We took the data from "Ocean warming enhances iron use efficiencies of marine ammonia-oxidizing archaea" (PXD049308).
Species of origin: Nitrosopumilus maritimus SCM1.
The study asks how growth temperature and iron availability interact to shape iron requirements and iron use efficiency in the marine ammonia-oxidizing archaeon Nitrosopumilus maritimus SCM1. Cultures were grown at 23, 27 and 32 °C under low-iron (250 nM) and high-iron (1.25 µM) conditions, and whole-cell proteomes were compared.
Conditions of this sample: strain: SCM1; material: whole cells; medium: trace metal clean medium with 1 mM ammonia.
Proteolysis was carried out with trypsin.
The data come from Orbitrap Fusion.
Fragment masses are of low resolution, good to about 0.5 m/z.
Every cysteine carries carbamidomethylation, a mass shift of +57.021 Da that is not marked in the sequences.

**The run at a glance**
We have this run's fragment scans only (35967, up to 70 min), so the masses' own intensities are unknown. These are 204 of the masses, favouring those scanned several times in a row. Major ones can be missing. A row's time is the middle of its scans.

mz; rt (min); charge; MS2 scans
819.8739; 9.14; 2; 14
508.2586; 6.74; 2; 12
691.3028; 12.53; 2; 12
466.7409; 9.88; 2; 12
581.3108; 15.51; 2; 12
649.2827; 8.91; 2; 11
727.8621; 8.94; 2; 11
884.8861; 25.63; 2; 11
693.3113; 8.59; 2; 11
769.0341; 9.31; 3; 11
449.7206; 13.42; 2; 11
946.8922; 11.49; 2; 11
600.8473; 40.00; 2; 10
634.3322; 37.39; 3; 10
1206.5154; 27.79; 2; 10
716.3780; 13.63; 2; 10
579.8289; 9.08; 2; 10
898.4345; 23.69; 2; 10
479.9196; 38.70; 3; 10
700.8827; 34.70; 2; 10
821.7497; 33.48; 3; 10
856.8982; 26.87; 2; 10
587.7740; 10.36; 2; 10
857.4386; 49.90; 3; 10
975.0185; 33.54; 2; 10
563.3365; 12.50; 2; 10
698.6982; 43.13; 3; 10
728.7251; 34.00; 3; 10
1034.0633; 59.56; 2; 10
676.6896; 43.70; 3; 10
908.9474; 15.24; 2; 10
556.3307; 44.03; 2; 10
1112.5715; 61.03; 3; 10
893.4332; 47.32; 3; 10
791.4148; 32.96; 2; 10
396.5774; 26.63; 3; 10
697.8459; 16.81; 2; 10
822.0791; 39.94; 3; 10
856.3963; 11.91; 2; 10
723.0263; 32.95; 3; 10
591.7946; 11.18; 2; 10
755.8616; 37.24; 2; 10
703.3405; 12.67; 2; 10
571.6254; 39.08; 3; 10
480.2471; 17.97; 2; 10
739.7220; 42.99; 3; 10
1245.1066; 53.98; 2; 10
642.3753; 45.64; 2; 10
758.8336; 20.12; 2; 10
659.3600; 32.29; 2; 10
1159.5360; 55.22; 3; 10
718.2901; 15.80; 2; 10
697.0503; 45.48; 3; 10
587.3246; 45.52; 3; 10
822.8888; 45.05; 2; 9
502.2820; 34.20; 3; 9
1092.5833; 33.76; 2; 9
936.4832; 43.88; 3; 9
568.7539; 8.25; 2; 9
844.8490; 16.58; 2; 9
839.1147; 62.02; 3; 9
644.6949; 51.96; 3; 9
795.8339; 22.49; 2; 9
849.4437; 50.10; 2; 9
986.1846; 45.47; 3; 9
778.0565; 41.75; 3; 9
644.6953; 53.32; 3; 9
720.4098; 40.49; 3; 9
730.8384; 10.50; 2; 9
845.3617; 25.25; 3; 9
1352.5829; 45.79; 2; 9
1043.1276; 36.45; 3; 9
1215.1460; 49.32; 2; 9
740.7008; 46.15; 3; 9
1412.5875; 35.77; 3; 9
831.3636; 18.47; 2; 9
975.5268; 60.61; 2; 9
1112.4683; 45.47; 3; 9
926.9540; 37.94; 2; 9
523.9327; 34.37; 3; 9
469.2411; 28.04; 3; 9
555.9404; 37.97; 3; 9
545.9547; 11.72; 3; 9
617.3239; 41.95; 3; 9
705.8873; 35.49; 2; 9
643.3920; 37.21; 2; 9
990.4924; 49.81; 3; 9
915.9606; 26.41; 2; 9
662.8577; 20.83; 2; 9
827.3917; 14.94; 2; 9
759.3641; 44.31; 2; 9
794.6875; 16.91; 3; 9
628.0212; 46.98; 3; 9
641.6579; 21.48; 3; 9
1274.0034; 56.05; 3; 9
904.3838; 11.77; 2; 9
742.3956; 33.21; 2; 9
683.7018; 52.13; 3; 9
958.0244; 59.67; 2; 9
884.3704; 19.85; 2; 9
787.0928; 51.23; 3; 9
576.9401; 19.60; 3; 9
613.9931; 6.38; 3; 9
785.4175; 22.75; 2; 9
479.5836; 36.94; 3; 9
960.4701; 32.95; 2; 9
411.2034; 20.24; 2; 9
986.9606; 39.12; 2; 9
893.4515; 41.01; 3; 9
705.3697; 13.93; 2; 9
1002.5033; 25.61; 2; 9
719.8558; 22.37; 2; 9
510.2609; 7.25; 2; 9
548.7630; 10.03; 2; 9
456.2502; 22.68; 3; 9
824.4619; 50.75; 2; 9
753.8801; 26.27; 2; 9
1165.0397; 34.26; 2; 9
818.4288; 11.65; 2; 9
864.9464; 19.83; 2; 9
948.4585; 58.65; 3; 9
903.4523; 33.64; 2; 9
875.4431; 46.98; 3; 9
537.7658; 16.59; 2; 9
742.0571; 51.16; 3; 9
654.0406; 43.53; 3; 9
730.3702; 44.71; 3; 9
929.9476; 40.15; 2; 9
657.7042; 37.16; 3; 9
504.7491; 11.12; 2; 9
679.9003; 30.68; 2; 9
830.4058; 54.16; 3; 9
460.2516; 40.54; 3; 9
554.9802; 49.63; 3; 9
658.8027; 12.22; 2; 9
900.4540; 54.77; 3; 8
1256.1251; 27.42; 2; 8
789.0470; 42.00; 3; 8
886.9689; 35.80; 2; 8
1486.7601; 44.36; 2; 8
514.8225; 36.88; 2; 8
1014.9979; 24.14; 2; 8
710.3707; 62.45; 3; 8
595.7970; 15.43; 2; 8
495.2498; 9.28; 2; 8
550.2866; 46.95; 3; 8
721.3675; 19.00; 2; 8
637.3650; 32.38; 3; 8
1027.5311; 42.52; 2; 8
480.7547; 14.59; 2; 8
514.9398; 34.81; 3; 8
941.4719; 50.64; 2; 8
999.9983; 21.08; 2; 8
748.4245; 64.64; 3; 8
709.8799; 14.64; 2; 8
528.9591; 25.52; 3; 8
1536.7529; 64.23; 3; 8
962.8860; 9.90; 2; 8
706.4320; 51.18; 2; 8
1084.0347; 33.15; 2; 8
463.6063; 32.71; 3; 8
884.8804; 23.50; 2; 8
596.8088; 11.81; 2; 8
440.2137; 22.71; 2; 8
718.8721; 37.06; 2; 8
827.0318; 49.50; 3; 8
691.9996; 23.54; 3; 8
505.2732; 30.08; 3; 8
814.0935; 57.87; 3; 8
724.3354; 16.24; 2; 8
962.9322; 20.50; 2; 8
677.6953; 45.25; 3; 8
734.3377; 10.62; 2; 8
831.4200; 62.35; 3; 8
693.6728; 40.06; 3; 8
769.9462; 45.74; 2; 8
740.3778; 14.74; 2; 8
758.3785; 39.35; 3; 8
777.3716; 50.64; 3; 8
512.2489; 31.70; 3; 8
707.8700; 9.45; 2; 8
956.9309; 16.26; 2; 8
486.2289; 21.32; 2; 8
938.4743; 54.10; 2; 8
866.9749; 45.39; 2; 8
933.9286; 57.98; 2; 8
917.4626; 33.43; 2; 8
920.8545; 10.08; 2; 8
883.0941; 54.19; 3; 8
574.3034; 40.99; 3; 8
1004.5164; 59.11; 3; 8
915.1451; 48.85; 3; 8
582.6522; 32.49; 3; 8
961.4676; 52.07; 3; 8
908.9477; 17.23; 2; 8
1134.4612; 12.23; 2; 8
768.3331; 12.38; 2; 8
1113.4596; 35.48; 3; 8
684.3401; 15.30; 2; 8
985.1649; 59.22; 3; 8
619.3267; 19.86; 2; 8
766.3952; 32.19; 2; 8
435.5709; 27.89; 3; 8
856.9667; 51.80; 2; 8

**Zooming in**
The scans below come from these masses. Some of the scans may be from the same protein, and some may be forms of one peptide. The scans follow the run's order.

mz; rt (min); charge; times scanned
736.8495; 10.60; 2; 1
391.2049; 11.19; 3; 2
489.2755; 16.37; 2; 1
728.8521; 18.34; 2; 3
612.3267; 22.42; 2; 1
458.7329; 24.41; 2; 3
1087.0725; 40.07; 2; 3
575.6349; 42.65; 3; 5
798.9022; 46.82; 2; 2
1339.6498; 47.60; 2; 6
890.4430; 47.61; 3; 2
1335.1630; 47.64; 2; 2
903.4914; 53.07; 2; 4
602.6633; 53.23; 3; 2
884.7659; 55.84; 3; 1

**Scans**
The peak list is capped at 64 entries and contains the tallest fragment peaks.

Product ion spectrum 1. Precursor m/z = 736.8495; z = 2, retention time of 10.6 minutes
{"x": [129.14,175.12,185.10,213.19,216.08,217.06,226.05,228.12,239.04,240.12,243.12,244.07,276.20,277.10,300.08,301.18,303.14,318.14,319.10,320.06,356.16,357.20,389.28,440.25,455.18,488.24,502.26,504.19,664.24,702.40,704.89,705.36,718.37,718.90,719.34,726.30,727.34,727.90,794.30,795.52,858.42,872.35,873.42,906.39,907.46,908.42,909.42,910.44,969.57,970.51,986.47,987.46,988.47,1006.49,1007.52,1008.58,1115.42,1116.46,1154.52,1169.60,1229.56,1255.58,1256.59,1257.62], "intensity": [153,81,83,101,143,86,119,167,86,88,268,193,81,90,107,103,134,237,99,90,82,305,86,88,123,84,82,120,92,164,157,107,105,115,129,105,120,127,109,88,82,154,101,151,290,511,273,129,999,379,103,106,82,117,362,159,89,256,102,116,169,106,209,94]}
Fragment ions: 455.18 y4 | 702.40 y6 +SC | 872.35 y8 +GL | 969.57 y9 +P | 1116.46 y10 +M[+15.9949] | 228.12 b2 +LN | 357.20 b3 +E | 504.19 b4 +M[+15.9949] | 858.42 b8 | 1115.42 b10 +CP | 1229.56 b11 +N | 129.14 y1-H2O | 727.90 parent-H2O++ | 873.42 y8 M+1 | 970.51 y9 M+1
Shortlist:
1) LNEM[+15.9949]PGLSCPNPK	confident
Source protein: Aminotransferase (Nmar_0177, A9A1V2)

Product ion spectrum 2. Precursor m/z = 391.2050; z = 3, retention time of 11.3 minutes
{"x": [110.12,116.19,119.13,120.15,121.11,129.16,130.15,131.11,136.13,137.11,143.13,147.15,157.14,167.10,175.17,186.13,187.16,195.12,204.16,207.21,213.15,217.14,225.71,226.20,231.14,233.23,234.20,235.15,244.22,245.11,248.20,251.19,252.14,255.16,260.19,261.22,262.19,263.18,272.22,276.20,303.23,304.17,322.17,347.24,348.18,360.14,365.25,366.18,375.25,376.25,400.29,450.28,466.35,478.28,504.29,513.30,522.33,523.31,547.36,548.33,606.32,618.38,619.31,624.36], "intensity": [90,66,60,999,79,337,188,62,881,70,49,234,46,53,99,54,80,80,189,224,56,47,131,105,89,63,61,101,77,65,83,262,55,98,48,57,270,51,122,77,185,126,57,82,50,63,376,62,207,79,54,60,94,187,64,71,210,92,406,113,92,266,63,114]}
Fragment ions: 147.15 y1 +K | 248.20 y2 +T | 347.24 y3 +V | 129.16 y1-H2O | 231.14 y2-NH3 | 120.15 Imm-F
Shortlist:
1) FGTDKEFVTK	probable
Source protein: Aminotransferase (Nmar_0177, A9A1V2)

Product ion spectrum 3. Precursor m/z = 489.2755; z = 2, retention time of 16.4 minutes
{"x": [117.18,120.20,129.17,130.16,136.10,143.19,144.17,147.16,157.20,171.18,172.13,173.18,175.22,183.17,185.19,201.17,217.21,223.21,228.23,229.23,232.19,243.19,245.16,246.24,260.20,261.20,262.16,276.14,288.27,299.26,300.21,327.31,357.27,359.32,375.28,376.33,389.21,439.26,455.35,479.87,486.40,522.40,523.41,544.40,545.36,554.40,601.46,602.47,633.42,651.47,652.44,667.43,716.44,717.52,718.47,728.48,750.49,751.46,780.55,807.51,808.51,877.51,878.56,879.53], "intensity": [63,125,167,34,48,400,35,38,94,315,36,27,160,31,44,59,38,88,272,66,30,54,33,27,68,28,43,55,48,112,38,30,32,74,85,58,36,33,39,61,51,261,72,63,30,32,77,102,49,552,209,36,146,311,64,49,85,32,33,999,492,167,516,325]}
Fragment ions: 175.22 y1 +R | 288.27 y2 +I | 359.32 y3 +A | 522.40 y4 +Y | 651.47 y5 +E | 750.49 y6 +V | 807.51 y7 +G | 878.56 y8 +A | 171.18 b2 +VA | 228.23 b3 +G | 327.31 b4 +V | 157.20 y1-H2O | 633.42 y5-H2O | 601.46 b6-H2O | 143.19 a2 | 299.26 a4 | 136.10 Imm-Y | 523.41 y4 M+1 | 652.44 y5 M+1 | 751.46 y6 M+1 | 808.51 y7 M+1 | 879.53 y8 M+1
Shortlist:
1) VAGVEYAIR	confident
Source protein: Aminotransferase (Nmar_0177, A9A1V2)

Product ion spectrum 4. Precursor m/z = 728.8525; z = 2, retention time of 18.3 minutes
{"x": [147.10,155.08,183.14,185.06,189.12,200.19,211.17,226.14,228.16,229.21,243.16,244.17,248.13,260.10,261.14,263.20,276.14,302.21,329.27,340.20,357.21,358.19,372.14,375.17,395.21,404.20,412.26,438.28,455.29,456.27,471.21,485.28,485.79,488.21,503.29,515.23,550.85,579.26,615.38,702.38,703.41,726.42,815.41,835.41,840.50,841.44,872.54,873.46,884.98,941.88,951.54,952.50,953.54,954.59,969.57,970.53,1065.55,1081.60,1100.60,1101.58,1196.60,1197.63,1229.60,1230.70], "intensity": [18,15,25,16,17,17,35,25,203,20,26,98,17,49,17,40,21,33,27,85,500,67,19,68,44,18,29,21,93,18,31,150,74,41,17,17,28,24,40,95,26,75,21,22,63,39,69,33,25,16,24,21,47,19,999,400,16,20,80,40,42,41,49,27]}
Relative to scan 1, the neutral mass is about 15.99 Da lighter. Recurring here: scan 1's b2, b3, y4, y6, y8 and y9. Shifted by that mass: that scan's b4 to 488.21, y10 to 1100.60.
Fragment ions: 147.10 y1 +K | 244.17 y2 +P | 358.19 y3 +N | 455.29 y4 +P | 702.38 y6 +SC | 815.41 y7 +L | 872.54 y8 +G | 969.57 y9 +P | 485.28 y9++ | 1100.60 y10 +M | 550.85 y10++ | 1229.60 y11 +E | 228.16 b2 +LN | 357.21 b3 +E | 488.21 b4 +M | 226.14 y2-H2O | 438.28 y4-NH3 | 951.54 y9-H2O | 211.17 b2-NH3 | 471.21 b4-NH3 | 1081.60 b10-H2O | 1196.60 b11-NH3 | 200.19 a2 | 329.27 a3 | 340.20 b3-NH3 or y3-H2O | 456.27 y4 M+1 | 703.41 y6 M+1 | 873.46 y8 M+1 | 970.53 y9 M+1 | 1101.58 y10 M+1 | 1230.70 y11 M+1
Shortlist:
1) LNEMPGLSCPNPK	confident
Source protein: Aminotransferase (Nmar_0177, A9A1V2)

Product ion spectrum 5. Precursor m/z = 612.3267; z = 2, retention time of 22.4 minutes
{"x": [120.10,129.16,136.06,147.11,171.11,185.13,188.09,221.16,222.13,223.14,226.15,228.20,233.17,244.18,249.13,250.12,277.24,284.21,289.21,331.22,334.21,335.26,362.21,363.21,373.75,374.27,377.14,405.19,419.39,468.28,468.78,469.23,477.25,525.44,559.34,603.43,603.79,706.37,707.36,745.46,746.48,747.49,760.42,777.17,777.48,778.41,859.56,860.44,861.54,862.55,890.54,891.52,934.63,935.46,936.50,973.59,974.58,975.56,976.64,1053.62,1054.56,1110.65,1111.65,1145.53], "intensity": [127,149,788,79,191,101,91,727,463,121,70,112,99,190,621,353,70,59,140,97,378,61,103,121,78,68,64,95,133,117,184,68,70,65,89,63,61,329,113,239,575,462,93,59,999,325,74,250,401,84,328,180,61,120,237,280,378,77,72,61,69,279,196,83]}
Fragment ions: 147.11 y1 +K | 244.18 y2 +P | 331.22 y3 +S | 559.34 y5 +NN | 706.37 y6 +F | 777.48 y7 +A | 890.54 y8 +I | 1053.62 y9 +Y | 1110.65 y10 +G | 171.11 b2 +IG | 334.21 b3 +Y | 129.16 y1-H2O | 226.15 y2-H2O | 760.42 y7-NH3 | 603.43 parent-H2O++ | 120.10 Imm-F | 136.06 Imm-Y | 707.36 y6 M+1 | 778.41 y7 M+1 | 891.52 y8 M+1 | 1111.65 y10 M+1
Shortlist:
1) IGYIAFNNSPK	confident
Source protein: Aminotransferase (Nmar_0177, A9A1V2)

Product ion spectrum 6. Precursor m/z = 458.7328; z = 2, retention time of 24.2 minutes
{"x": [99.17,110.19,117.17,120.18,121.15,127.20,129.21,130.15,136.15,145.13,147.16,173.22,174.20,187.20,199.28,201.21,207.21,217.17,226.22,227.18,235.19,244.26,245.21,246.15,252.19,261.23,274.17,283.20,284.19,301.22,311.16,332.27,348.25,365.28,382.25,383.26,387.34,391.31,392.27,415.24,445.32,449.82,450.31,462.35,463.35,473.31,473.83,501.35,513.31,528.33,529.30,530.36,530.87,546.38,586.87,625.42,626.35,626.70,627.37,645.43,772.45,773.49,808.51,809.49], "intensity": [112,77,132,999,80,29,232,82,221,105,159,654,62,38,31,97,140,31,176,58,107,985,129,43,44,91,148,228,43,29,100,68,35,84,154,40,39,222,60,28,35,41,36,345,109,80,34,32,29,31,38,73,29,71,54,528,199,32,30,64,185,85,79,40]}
Fragment ions: 147.16 y1 +K | 244.26 y2 +P | 391.31 y3 +F | 462.35 y4 +A | 625.42 y5 +Y | 772.45 y6 +F | 145.13 b2 +GS | 129.21 y1-H2O | 226.22 y2-H2O | 445.32 y4-NH3 | 127.20 b2-H2O | 274.17 b3-H2O | 117.17 a2 | 449.82 parent-H2O++ | 120.18 Imm-F | 136.15 Imm-Y | 392.27 y3 M+1 | 463.35 y4 M+1 | 626.35 y5 M+1 | 773.49 y6 M+1
Shortlist:
1) GSFYAFPK	confident
Source protein: Aminotransferase (Nmar_0177, A9A1V2)

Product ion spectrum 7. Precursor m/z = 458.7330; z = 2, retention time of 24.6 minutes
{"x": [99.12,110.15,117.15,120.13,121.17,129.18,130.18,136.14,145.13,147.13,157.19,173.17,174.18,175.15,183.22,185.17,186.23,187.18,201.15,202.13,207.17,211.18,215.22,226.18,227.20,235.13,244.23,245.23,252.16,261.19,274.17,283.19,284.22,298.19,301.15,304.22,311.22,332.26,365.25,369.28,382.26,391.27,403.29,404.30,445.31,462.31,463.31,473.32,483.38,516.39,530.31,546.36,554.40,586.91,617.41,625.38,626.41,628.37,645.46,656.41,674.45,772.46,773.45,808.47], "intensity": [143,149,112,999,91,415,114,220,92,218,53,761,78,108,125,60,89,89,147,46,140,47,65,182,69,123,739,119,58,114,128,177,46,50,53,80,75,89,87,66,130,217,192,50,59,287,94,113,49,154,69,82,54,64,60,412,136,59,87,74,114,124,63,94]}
The same precursor as scan 6 and at about the same time. Recurring here: scan 6's b2, y1, y2, y3, y4, y5 and y6.
Fragment ions: 147.13 y1 +K | 244.23 y2 +P | 391.27 y3 +F | 462.31 y4 +A | 625.38 y5 +Y | 772.46 y6 +F | 145.13 b2 +GS | 129.18 y1-H2O | 226.18 y2-H2O | 445.31 y4-NH3 | 274.17 b3-H2O | 117.15 a2 | 120.13 Imm-F | 136.14 Imm-Y | 463.31 y4 M+1 | 626.41 y5 M+1 | 773.45 y6 M+1
Shortlist:
1) GSFYAFPK	confident
Source protein: Aminotransferase (Nmar_0177, A9A1V2)

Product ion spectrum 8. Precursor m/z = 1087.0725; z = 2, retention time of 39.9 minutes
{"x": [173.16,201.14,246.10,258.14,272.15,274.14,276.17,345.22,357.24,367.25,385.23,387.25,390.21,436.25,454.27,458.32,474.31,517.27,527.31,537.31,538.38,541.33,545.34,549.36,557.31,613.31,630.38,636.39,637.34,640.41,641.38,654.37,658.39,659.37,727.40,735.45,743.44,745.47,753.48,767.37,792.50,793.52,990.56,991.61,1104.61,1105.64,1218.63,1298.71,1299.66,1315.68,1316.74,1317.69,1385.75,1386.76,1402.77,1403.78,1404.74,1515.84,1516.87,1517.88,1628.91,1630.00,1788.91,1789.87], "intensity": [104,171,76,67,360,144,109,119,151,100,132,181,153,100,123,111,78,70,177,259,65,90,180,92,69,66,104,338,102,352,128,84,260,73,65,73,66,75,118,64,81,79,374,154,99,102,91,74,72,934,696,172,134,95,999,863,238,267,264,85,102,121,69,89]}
Fragment ions: 276.17 y2 +EK | 390.21 y3 +N | 537.31 y4 +F | 636.39 y5 +V | 735.45 y6 +V | 792.50 y7 +G | 990.56 y9 +PT | 1104.61 y10 +N | 1218.63 y11 +N | 1315.68 y12 +P | 1402.77 y13 +S | 1515.84 y14 +I | 1628.91 y15 +L | 1788.91 y16 +C | 201.14 b2 +TV | 272.15 b3 +A | 385.23 b4 +I | 545.34 b5 +C | 658.39 b6 +L | 258.14 y2-H2O | 1298.71 y12-NH3 | 1385.75 y13-NH3 | 367.25 b4-H2O | 527.31 b5-H2O | 640.41 b6-H2O | 753.48 b7-H2O | 173.16 a2 | 357.24 a4 | 517.27 a5 | 630.38 a6 | 743.44 a7 | 538.38 y4 M+1 | 637.34 y5 M+1 | 641.38 b6-H2O M+1 | 659.37 b6 M+1 | 991.61 y9 M+1 | 1299.66 y12-NH3 M+1 | 1316.74 y12 M+1 | 1386.76 y13-NH3 M+1 | 1403.78 y13 M+1 | 1516.87 y14 M+1 | 1630.00 y15 M+1 | 1789.87 y16 M+1
Shortlist:
1) TVAICLISPNNPTGVVFNEK	confident
Source protein: Aminotransferase (Nmar_0177, A9A1V2)

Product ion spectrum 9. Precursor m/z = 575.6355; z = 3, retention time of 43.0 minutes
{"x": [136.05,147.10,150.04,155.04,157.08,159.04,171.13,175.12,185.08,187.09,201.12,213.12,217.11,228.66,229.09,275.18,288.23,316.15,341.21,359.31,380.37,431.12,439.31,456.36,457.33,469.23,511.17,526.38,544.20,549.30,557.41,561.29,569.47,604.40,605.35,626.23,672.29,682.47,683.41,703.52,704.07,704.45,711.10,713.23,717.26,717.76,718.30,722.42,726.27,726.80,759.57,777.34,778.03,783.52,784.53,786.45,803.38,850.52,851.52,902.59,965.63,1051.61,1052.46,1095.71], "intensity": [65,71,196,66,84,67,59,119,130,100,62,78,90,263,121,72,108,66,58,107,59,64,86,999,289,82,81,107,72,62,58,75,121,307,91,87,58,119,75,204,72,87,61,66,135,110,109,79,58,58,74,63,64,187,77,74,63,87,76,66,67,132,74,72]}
Fragment ions: 147.10 y1 +K | 275.18 y2 +K | 604.40 y5 +SEI | 703.52 y6 +V | 850.52 y7 +F | 1051.61 y9 +SN | 526.38 y9++ | 155.04 b2 +GP | 544.20 b5-NH3 | 136.05 Imm-Y | 605.35 y5 M+1 | 1052.46 y9 M+1
Shortlist:
1) GPQDYISNFVSEIKK	confident
Source protein: Aminotransferase (Nmar_0177, A9A1V2)

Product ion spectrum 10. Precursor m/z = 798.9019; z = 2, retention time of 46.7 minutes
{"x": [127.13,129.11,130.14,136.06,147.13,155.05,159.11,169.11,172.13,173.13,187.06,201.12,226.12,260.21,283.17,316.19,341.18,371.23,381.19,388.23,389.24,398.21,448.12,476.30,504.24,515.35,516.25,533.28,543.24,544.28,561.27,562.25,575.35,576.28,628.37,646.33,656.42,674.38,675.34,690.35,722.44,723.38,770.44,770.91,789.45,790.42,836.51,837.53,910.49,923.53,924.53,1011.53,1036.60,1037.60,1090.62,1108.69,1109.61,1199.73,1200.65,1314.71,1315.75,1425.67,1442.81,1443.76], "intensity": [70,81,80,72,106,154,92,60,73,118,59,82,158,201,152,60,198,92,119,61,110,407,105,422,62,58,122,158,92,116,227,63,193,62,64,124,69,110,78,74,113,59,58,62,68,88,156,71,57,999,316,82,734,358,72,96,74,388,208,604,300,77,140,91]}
Compared with scan 9, this peptide measures about 128.10 Da lighter. Recurring here: scan 9's b2 and y1. Shifted by that mass: scan 9's y5 to 476.30 (y4 here), y6 to 575.35 (y5 here), y7 to 722.44 (y6 here), y9 to 923.53 (y8 here).
Fragment ions: 147.13 y1 +K | 260.21 y2 +I | 389.24 y3 +E | 476.30 y4 +S | 575.35 y5 +V | 722.44 y6 +F | 836.51 y7 +N | 923.53 y8 +S | 1036.60 y9 +I | 1199.73 y10 +Y | 1314.71 y11 +D | 1442.81 y12 +Q | 770.44 y13++ +P | 155.05 b2 +GP | 283.17 b3 +Q | 398.21 b4 +D | 561.27 b5 +Y | 674.38 b6 +I | 129.11 y1-H2O | 371.23 y3-H2O | 1425.67 y12-NH3 | 381.19 b4-NH3 | 543.24 b5-H2O | 544.28 b5-NH3 | 656.42 b6-H2O | 127.13 a2 | 533.28 a5 | 646.33 a6 | 136.06 Imm-Y | 562.25 b5 M+1 | 576.28 y5 M+1 | 723.38 y6 M+1 | 837.53 y7 M+1 | 924.53 y8 M+1 | 1037.60 y9 M+1 | 1200.65 y10 M+1 | 1315.75 y11 M+1 | 1443.76 y12 M+1
Shortlist:
1) GPQDYISNFVSEIK	confident
Source protein: Aminotransferase (Nmar_0177, A9A1V2)

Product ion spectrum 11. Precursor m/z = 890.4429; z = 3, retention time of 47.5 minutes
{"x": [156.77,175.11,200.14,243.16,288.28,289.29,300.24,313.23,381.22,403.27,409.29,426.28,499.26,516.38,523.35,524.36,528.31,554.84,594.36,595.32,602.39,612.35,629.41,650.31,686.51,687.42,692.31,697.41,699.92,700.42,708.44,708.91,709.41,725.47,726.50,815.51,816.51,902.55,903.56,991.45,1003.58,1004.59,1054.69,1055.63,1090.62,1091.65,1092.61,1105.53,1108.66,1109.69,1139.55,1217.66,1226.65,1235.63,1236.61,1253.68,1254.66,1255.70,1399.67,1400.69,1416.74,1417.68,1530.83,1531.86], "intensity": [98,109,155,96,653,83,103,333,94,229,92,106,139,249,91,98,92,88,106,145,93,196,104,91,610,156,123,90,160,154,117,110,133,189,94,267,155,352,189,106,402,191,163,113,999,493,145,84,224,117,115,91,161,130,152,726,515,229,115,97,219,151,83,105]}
Fragment ions: 175.11 y1 +R | 288.28 y2 +L | 403.27 y3 +D | 516.38 y4 +L | 629.41 y5 +L | 686.51 y6 +G | 815.51 y7 +E | 902.55 y8 +S | 1003.58 y9 +T | 1090.62 y10 +S | 1530.83 y13 +NYY | 200.14 b2 +QA | 313.23 b3 +L | 426.28 b4 +I | 612.35 b6 +DA | 725.47 b7 +I | 1139.55 b11 | 1226.65 y22-H2O++ | 409.29 b4-NH3 | 523.35 b5-H2O | 524.36 b5-NH3 | 594.36 b6-H2O | 595.32 b6-NH3 | 708.44 b7-NH3 | 699.92 b13-H2O++ or y12-H2O++ | 708.91 y12++ or b13++ | 1236.61 y11-NH3 or b12-NH3 | 1253.68 y11 or b12 | 1399.67 y12-NH3 or b13-NH3 | 1416.74 y12 or b13 | 687.42 y6 M+1 | 726.50 b7 M+1 | 816.51 y7 M+1 | 903.56 y8 M+1 | 1004.59 y9 M+1 | 1091.65 y10 M+1
Shortlist:
1) QALIDAINNGENYYSTSEGLLDLR	confident
Source protein: Aminotransferase (Nmar_0177, A9A1V2)

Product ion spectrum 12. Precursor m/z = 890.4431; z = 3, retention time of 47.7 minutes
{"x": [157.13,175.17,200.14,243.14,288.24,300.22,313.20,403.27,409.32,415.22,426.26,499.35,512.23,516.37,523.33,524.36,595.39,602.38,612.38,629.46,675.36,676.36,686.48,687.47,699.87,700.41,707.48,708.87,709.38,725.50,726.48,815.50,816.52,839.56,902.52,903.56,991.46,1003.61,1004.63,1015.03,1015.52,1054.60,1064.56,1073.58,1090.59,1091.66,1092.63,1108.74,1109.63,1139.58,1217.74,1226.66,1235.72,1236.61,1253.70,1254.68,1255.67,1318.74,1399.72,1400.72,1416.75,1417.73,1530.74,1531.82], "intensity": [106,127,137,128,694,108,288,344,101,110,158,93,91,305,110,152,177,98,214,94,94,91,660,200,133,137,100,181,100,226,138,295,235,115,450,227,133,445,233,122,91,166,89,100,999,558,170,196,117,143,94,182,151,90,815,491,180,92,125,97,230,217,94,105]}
Same precursor as scan 11 and at about the same time. Recurring here: scan 11's y4, y5, y6, y7, y8, y9, y10 and y13.
Fragment ions: 175.17 y1 +R | 288.24 y2 +L | 403.27 y3 +D | 516.37 y4 +L | 629.46 y5 +L | 686.48 y6 +G | 815.50 y7 +E | 902.52 y8 +S | 1003.61 y9 +T | 1090.59 y10 +S | 1530.74 y13 +NYY | 200.14 b2 +QA | 313.20 b3 +L | 426.26 b4 +I | 612.38 b6 +DA | 725.50 b7 +I | 839.56 b8 +N | 1139.58 b11 +NGE | 499.35 y4-NH3 | 1073.58 y10-NH3 | 1226.66 y22-H2O++ | 409.32 b4-NH3 | 523.33 b5-H2O | 524.36 b5-NH3 | 595.39 b6-NH3 | 707.48 b7-H2O | 157.13 y1-H2O or b3++ | 699.87 b13-H2O++ or y12-H2O++ | 708.87 y12++ or b13++ | 1235.72 y22++ or y11-H2O | 1253.70 y11 or b12 | 1399.72 y12-NH3 or b13-NH3 | 1416.75 y12 or b13 | 687.47 y6 M+1 | 726.48 b7 M+1 | 903.56 y8 M+1 | 1004.63 y9 M+1 | 1091.66 y10 M+1 | 1531.82 y13 M+1
Shortlist:
1) QALIDAINNGENYYSTSEGLLDLR	confident
Source protein: Aminotransferase (Nmar_0177, A9A1V2)

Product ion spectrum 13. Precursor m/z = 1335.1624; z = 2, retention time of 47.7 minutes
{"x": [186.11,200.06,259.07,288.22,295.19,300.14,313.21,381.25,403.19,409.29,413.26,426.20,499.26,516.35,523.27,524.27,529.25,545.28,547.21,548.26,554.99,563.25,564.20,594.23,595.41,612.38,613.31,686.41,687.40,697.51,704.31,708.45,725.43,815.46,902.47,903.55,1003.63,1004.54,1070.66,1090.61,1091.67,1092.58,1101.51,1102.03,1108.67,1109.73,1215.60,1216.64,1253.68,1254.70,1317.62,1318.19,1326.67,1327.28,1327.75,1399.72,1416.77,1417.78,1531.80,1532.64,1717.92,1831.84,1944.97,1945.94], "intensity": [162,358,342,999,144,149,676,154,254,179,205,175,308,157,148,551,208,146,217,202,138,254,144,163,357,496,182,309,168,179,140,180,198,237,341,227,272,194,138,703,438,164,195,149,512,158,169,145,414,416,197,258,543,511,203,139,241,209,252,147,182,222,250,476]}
The same neutral mass as scan 12, in a different charge state and at about the same time. The peaks in common include that scan's y2, y3, y4, y6, y7, y8, y9 and y10.
Fragment ions: 288.22 y2 +LR | 403.19 y3 +D | 516.35 y4 +L | 686.41 y6 +GL | 815.46 y7 +E | 902.47 y8 +S | 1003.63 y9 +T | 1090.61 y10 +S | 1416.77 y12 +YY | 1944.97 y17 | 200.06 b2 +QA | 313.21 b3 +L | 426.20 b4 +I | 612.38 b6 +DA | 725.43 b7 +I | 295.19 b3-H2O | 409.29 b4-NH3 | 523.27 b5-H2O | 524.27 b5-NH3 | 594.23 b6-H2O | 595.41 b6-NH3 | 708.45 b7-NH3 | 697.51 a7 | 1253.68 y11 or b12 | 1399.72 b13-NH3 or y12-NH3 | 613.31 b6 M+1 | 687.40 y6 M+1 | 903.55 y8 M+1 | 1004.54 y9 M+1 | 1091.67 y10 M+1 | 1417.78 y12 M+1
Shortlist:
1) QALIDAINNGENYYSTSEGLLDLR	confident
Source protein: Aminotransferase (Nmar_0177, A9A1V2)

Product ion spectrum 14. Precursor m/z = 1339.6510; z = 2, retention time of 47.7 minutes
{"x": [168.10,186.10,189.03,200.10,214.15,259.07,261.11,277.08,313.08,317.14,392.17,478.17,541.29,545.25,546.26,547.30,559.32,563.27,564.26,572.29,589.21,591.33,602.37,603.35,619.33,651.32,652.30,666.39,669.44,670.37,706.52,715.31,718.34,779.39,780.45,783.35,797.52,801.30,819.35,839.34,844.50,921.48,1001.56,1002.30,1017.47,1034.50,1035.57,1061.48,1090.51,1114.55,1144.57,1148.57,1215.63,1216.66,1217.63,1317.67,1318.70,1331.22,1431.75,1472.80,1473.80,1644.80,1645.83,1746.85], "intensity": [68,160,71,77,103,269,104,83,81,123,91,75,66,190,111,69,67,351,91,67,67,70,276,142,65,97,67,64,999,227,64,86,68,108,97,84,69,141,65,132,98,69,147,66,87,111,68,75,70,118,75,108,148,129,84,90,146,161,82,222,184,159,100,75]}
Fragment ions: 572.29 y5 | 669.44 y6 +P | 797.52 y7 +Q | 1001.56 y9 +GF | 1148.57 y10 +F | 1472.80 y13 +PVQ | 1644.80 y15 +GD | 189.03 b2 +GM | 317.14 b3 +Q | 921.48 b8 | 1034.50 b9 +I | 651.32 y6-H2O | 1017.47 b9-NH3 | 666.39 a6 | 779.39 a7 or y7-H2O | 670.37 y6 M+1 | 1035.57 b9 M+1 | 1473.80 y13 M+1 | 1645.83 y15 M+1
Shortlist:
1) GMQVDYLNIGDPVQFGFQPPDNVK	probable
Source protein: Aminotransferase (Nmar_0177, A9A1V2)

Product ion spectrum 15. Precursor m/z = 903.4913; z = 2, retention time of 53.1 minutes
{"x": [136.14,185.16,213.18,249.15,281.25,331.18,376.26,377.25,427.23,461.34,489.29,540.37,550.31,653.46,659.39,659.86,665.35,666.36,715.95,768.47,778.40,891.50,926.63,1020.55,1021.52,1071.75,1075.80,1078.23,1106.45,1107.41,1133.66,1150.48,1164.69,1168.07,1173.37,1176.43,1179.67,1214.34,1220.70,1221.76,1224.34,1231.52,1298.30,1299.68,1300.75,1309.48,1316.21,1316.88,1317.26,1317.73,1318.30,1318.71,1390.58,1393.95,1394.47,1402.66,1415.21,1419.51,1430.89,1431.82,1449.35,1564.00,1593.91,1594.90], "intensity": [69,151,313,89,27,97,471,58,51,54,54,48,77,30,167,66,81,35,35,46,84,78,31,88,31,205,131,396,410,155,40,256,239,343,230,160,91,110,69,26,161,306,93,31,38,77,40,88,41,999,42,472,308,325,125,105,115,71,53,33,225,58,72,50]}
Fragment ions: 550.31 y5 | 665.35 y6 +D | 778.40 y7 +L | 891.50 y8 +I | 1020.55 y9 +E | 1133.66 y10 +L | 1220.70 y11 +S | 1317.73 y12 +P | 659.39 y12++ | 1430.89 y13 +L | 715.95 y13++ | 1593.91 y14 +Y | 213.18 b2 +LV | 376.26 b3 +Y | 489.29 b4 +L | 1299.68 y12-H2O | 1300.75 y12-NH3 | 768.47 b7-H2O | 185.16 a2 | 461.34 a4 | 136.14 Imm-Y | 377.25 b3 M+1 | 666.36 y6 M+1 | 1021.52 y9 M+1 | 1221.76 y11 M+1 | 1431.82 y13 M+1 | 1594.90 y14 M+1
Shortlist:
1) LVYLPSLEILDSAMNK	confident
Source protein: Aminotransferase (Nmar_0177, A9A1V2)

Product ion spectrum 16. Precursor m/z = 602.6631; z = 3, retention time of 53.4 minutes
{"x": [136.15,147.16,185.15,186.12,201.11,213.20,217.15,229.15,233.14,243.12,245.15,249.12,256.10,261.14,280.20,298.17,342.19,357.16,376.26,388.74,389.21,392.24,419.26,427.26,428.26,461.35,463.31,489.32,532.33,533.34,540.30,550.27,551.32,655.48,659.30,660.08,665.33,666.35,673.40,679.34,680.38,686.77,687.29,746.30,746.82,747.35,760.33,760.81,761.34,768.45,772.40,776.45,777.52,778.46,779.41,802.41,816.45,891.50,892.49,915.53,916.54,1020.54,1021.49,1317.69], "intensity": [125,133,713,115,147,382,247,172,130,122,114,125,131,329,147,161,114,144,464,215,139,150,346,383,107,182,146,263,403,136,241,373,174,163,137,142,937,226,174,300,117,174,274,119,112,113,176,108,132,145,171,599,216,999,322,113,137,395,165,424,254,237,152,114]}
Same neutral mass as scan 15, at another charge and at about the same time. The peaks in common include that scan's b4, y5, y6, y7, y8, y9, y12 and y12++.
Fragment ions: 147.16 y1 +K | 261.14 y2 +N | 392.24 y3 +M | 463.31 y4 +A | 550.27 y5 +S | 665.33 y6 +D | 778.46 y7 +L | 891.50 y8 +I | 1020.54 y9 +E | 1317.69 y12 +PSL | 659.30 y12++ | 213.20 b2 +LV | 376.26 b3 +Y | 489.32 b4 +L | 673.40 b6 +PS | 915.53 b8 +LE | 243.12 y2-H2O | 532.33 y5-H2O | 655.48 b6-H2O | 768.45 b7-H2O | 185.15 a2 | 461.35 a4 | 136.15 Imm-Y | 533.34 y5-H2O M+1 | 551.32 y5 M+1 | 666.35 y6 M+1 | 779.41 y7 M+1 | 892.49 y8 M+1 | 916.54 b8 M+1 | 1021.49 y9 M+1
Shortlist:
1) LVYLPSLEILDSAMNK	confident
Source protein: Aminotransferase (Nmar_0177, A9A1V2)

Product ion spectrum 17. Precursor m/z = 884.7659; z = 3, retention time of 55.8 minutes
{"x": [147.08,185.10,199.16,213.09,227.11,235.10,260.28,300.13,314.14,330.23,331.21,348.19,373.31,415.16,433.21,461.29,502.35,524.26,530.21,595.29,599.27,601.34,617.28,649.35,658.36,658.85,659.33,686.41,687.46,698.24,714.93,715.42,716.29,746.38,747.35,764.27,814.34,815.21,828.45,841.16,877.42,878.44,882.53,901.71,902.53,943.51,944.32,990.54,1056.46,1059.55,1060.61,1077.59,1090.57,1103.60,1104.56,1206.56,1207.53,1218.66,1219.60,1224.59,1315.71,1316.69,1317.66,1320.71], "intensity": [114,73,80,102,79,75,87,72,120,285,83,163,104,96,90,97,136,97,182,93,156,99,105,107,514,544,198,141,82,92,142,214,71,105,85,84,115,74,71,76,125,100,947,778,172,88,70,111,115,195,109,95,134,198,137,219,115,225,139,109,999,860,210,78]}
Compared with scan 11, this peptide measures about 17.03 Da lighter. Recurring here: that scan's y6 and y10. Moved by the same mass: scan 11's b6 to 595.29.
Fragment ions: 686.41 y6 | 502.35 y9++ +TSE | 1090.57 y10 +S | 524.26 b5 | 595.29 b6 +A | 687.46 y6 M+1
Shortlist:
1) [-17.0265]-QALIDAINNGENYYSTSEGLLDLR	probable
Source protein: Aminotransferase (Nmar_0177, A9A1V2)

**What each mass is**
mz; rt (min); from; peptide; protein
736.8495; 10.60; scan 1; LNEM[+15.9949]PGLSCPNPK; Aminotransferase (A9A1V2)
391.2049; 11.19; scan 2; FGTDKEFVTK; Aminotransferase (A9A1V2)
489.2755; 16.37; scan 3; VAGVEYAIR; Aminotransferase (A9A1V2)
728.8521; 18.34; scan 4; LNEMPGLSCPNPK; Aminotransferase (A9A1V2)
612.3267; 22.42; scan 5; IGYIAFNNSPK; Aminotransferase (A9A1V2)
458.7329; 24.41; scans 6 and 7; GSFYAFPK; Aminotransferase (A9A1V2)
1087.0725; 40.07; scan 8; TVAICLISPNNPTGVVFNEK; Aminotransferase (A9A1V2)
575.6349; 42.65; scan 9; GPQDYISNFVSEIKK; Aminotransferase (A9A1V2)
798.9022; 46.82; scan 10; GPQDYISNFVSEIK; Aminotransferase (A9A1V2)
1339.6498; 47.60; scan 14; GMQVDYLNIGDPVQFGFQPPDNVK; Aminotransferase (A9A1V2)
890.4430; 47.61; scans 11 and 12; QALIDAINNGENYYSTSEGLLDLR; Aminotransferase (A9A1V2)
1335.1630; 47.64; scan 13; QALIDAINNGENYYSTSEGLLDLR; Aminotransferase (A9A1V2)
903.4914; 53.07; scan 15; LVYLPSLEILDSAMNK; Aminotransferase (A9A1V2)
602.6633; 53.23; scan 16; LVYLPSLEILDSAMNK; Aminotransferase (A9A1V2)
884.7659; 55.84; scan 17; [-17.0265]-QALIDAINNGENYYSTSEGLLDLR; Aminotransferase (A9A1V2)

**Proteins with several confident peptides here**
- Scans 1, 2, 3, 4, 5, 6, 7, 8, 9, 10, 11, 12, 13, 14, 15, 16 and 17: 11 peptides of Aminotransferase (Nmar_0177, A9A1V2). These scans cover residues 7-15, 28-75, 164-183, 243-253, 285-299, 308-328, 334-343 and 369-384 of its 391 residues.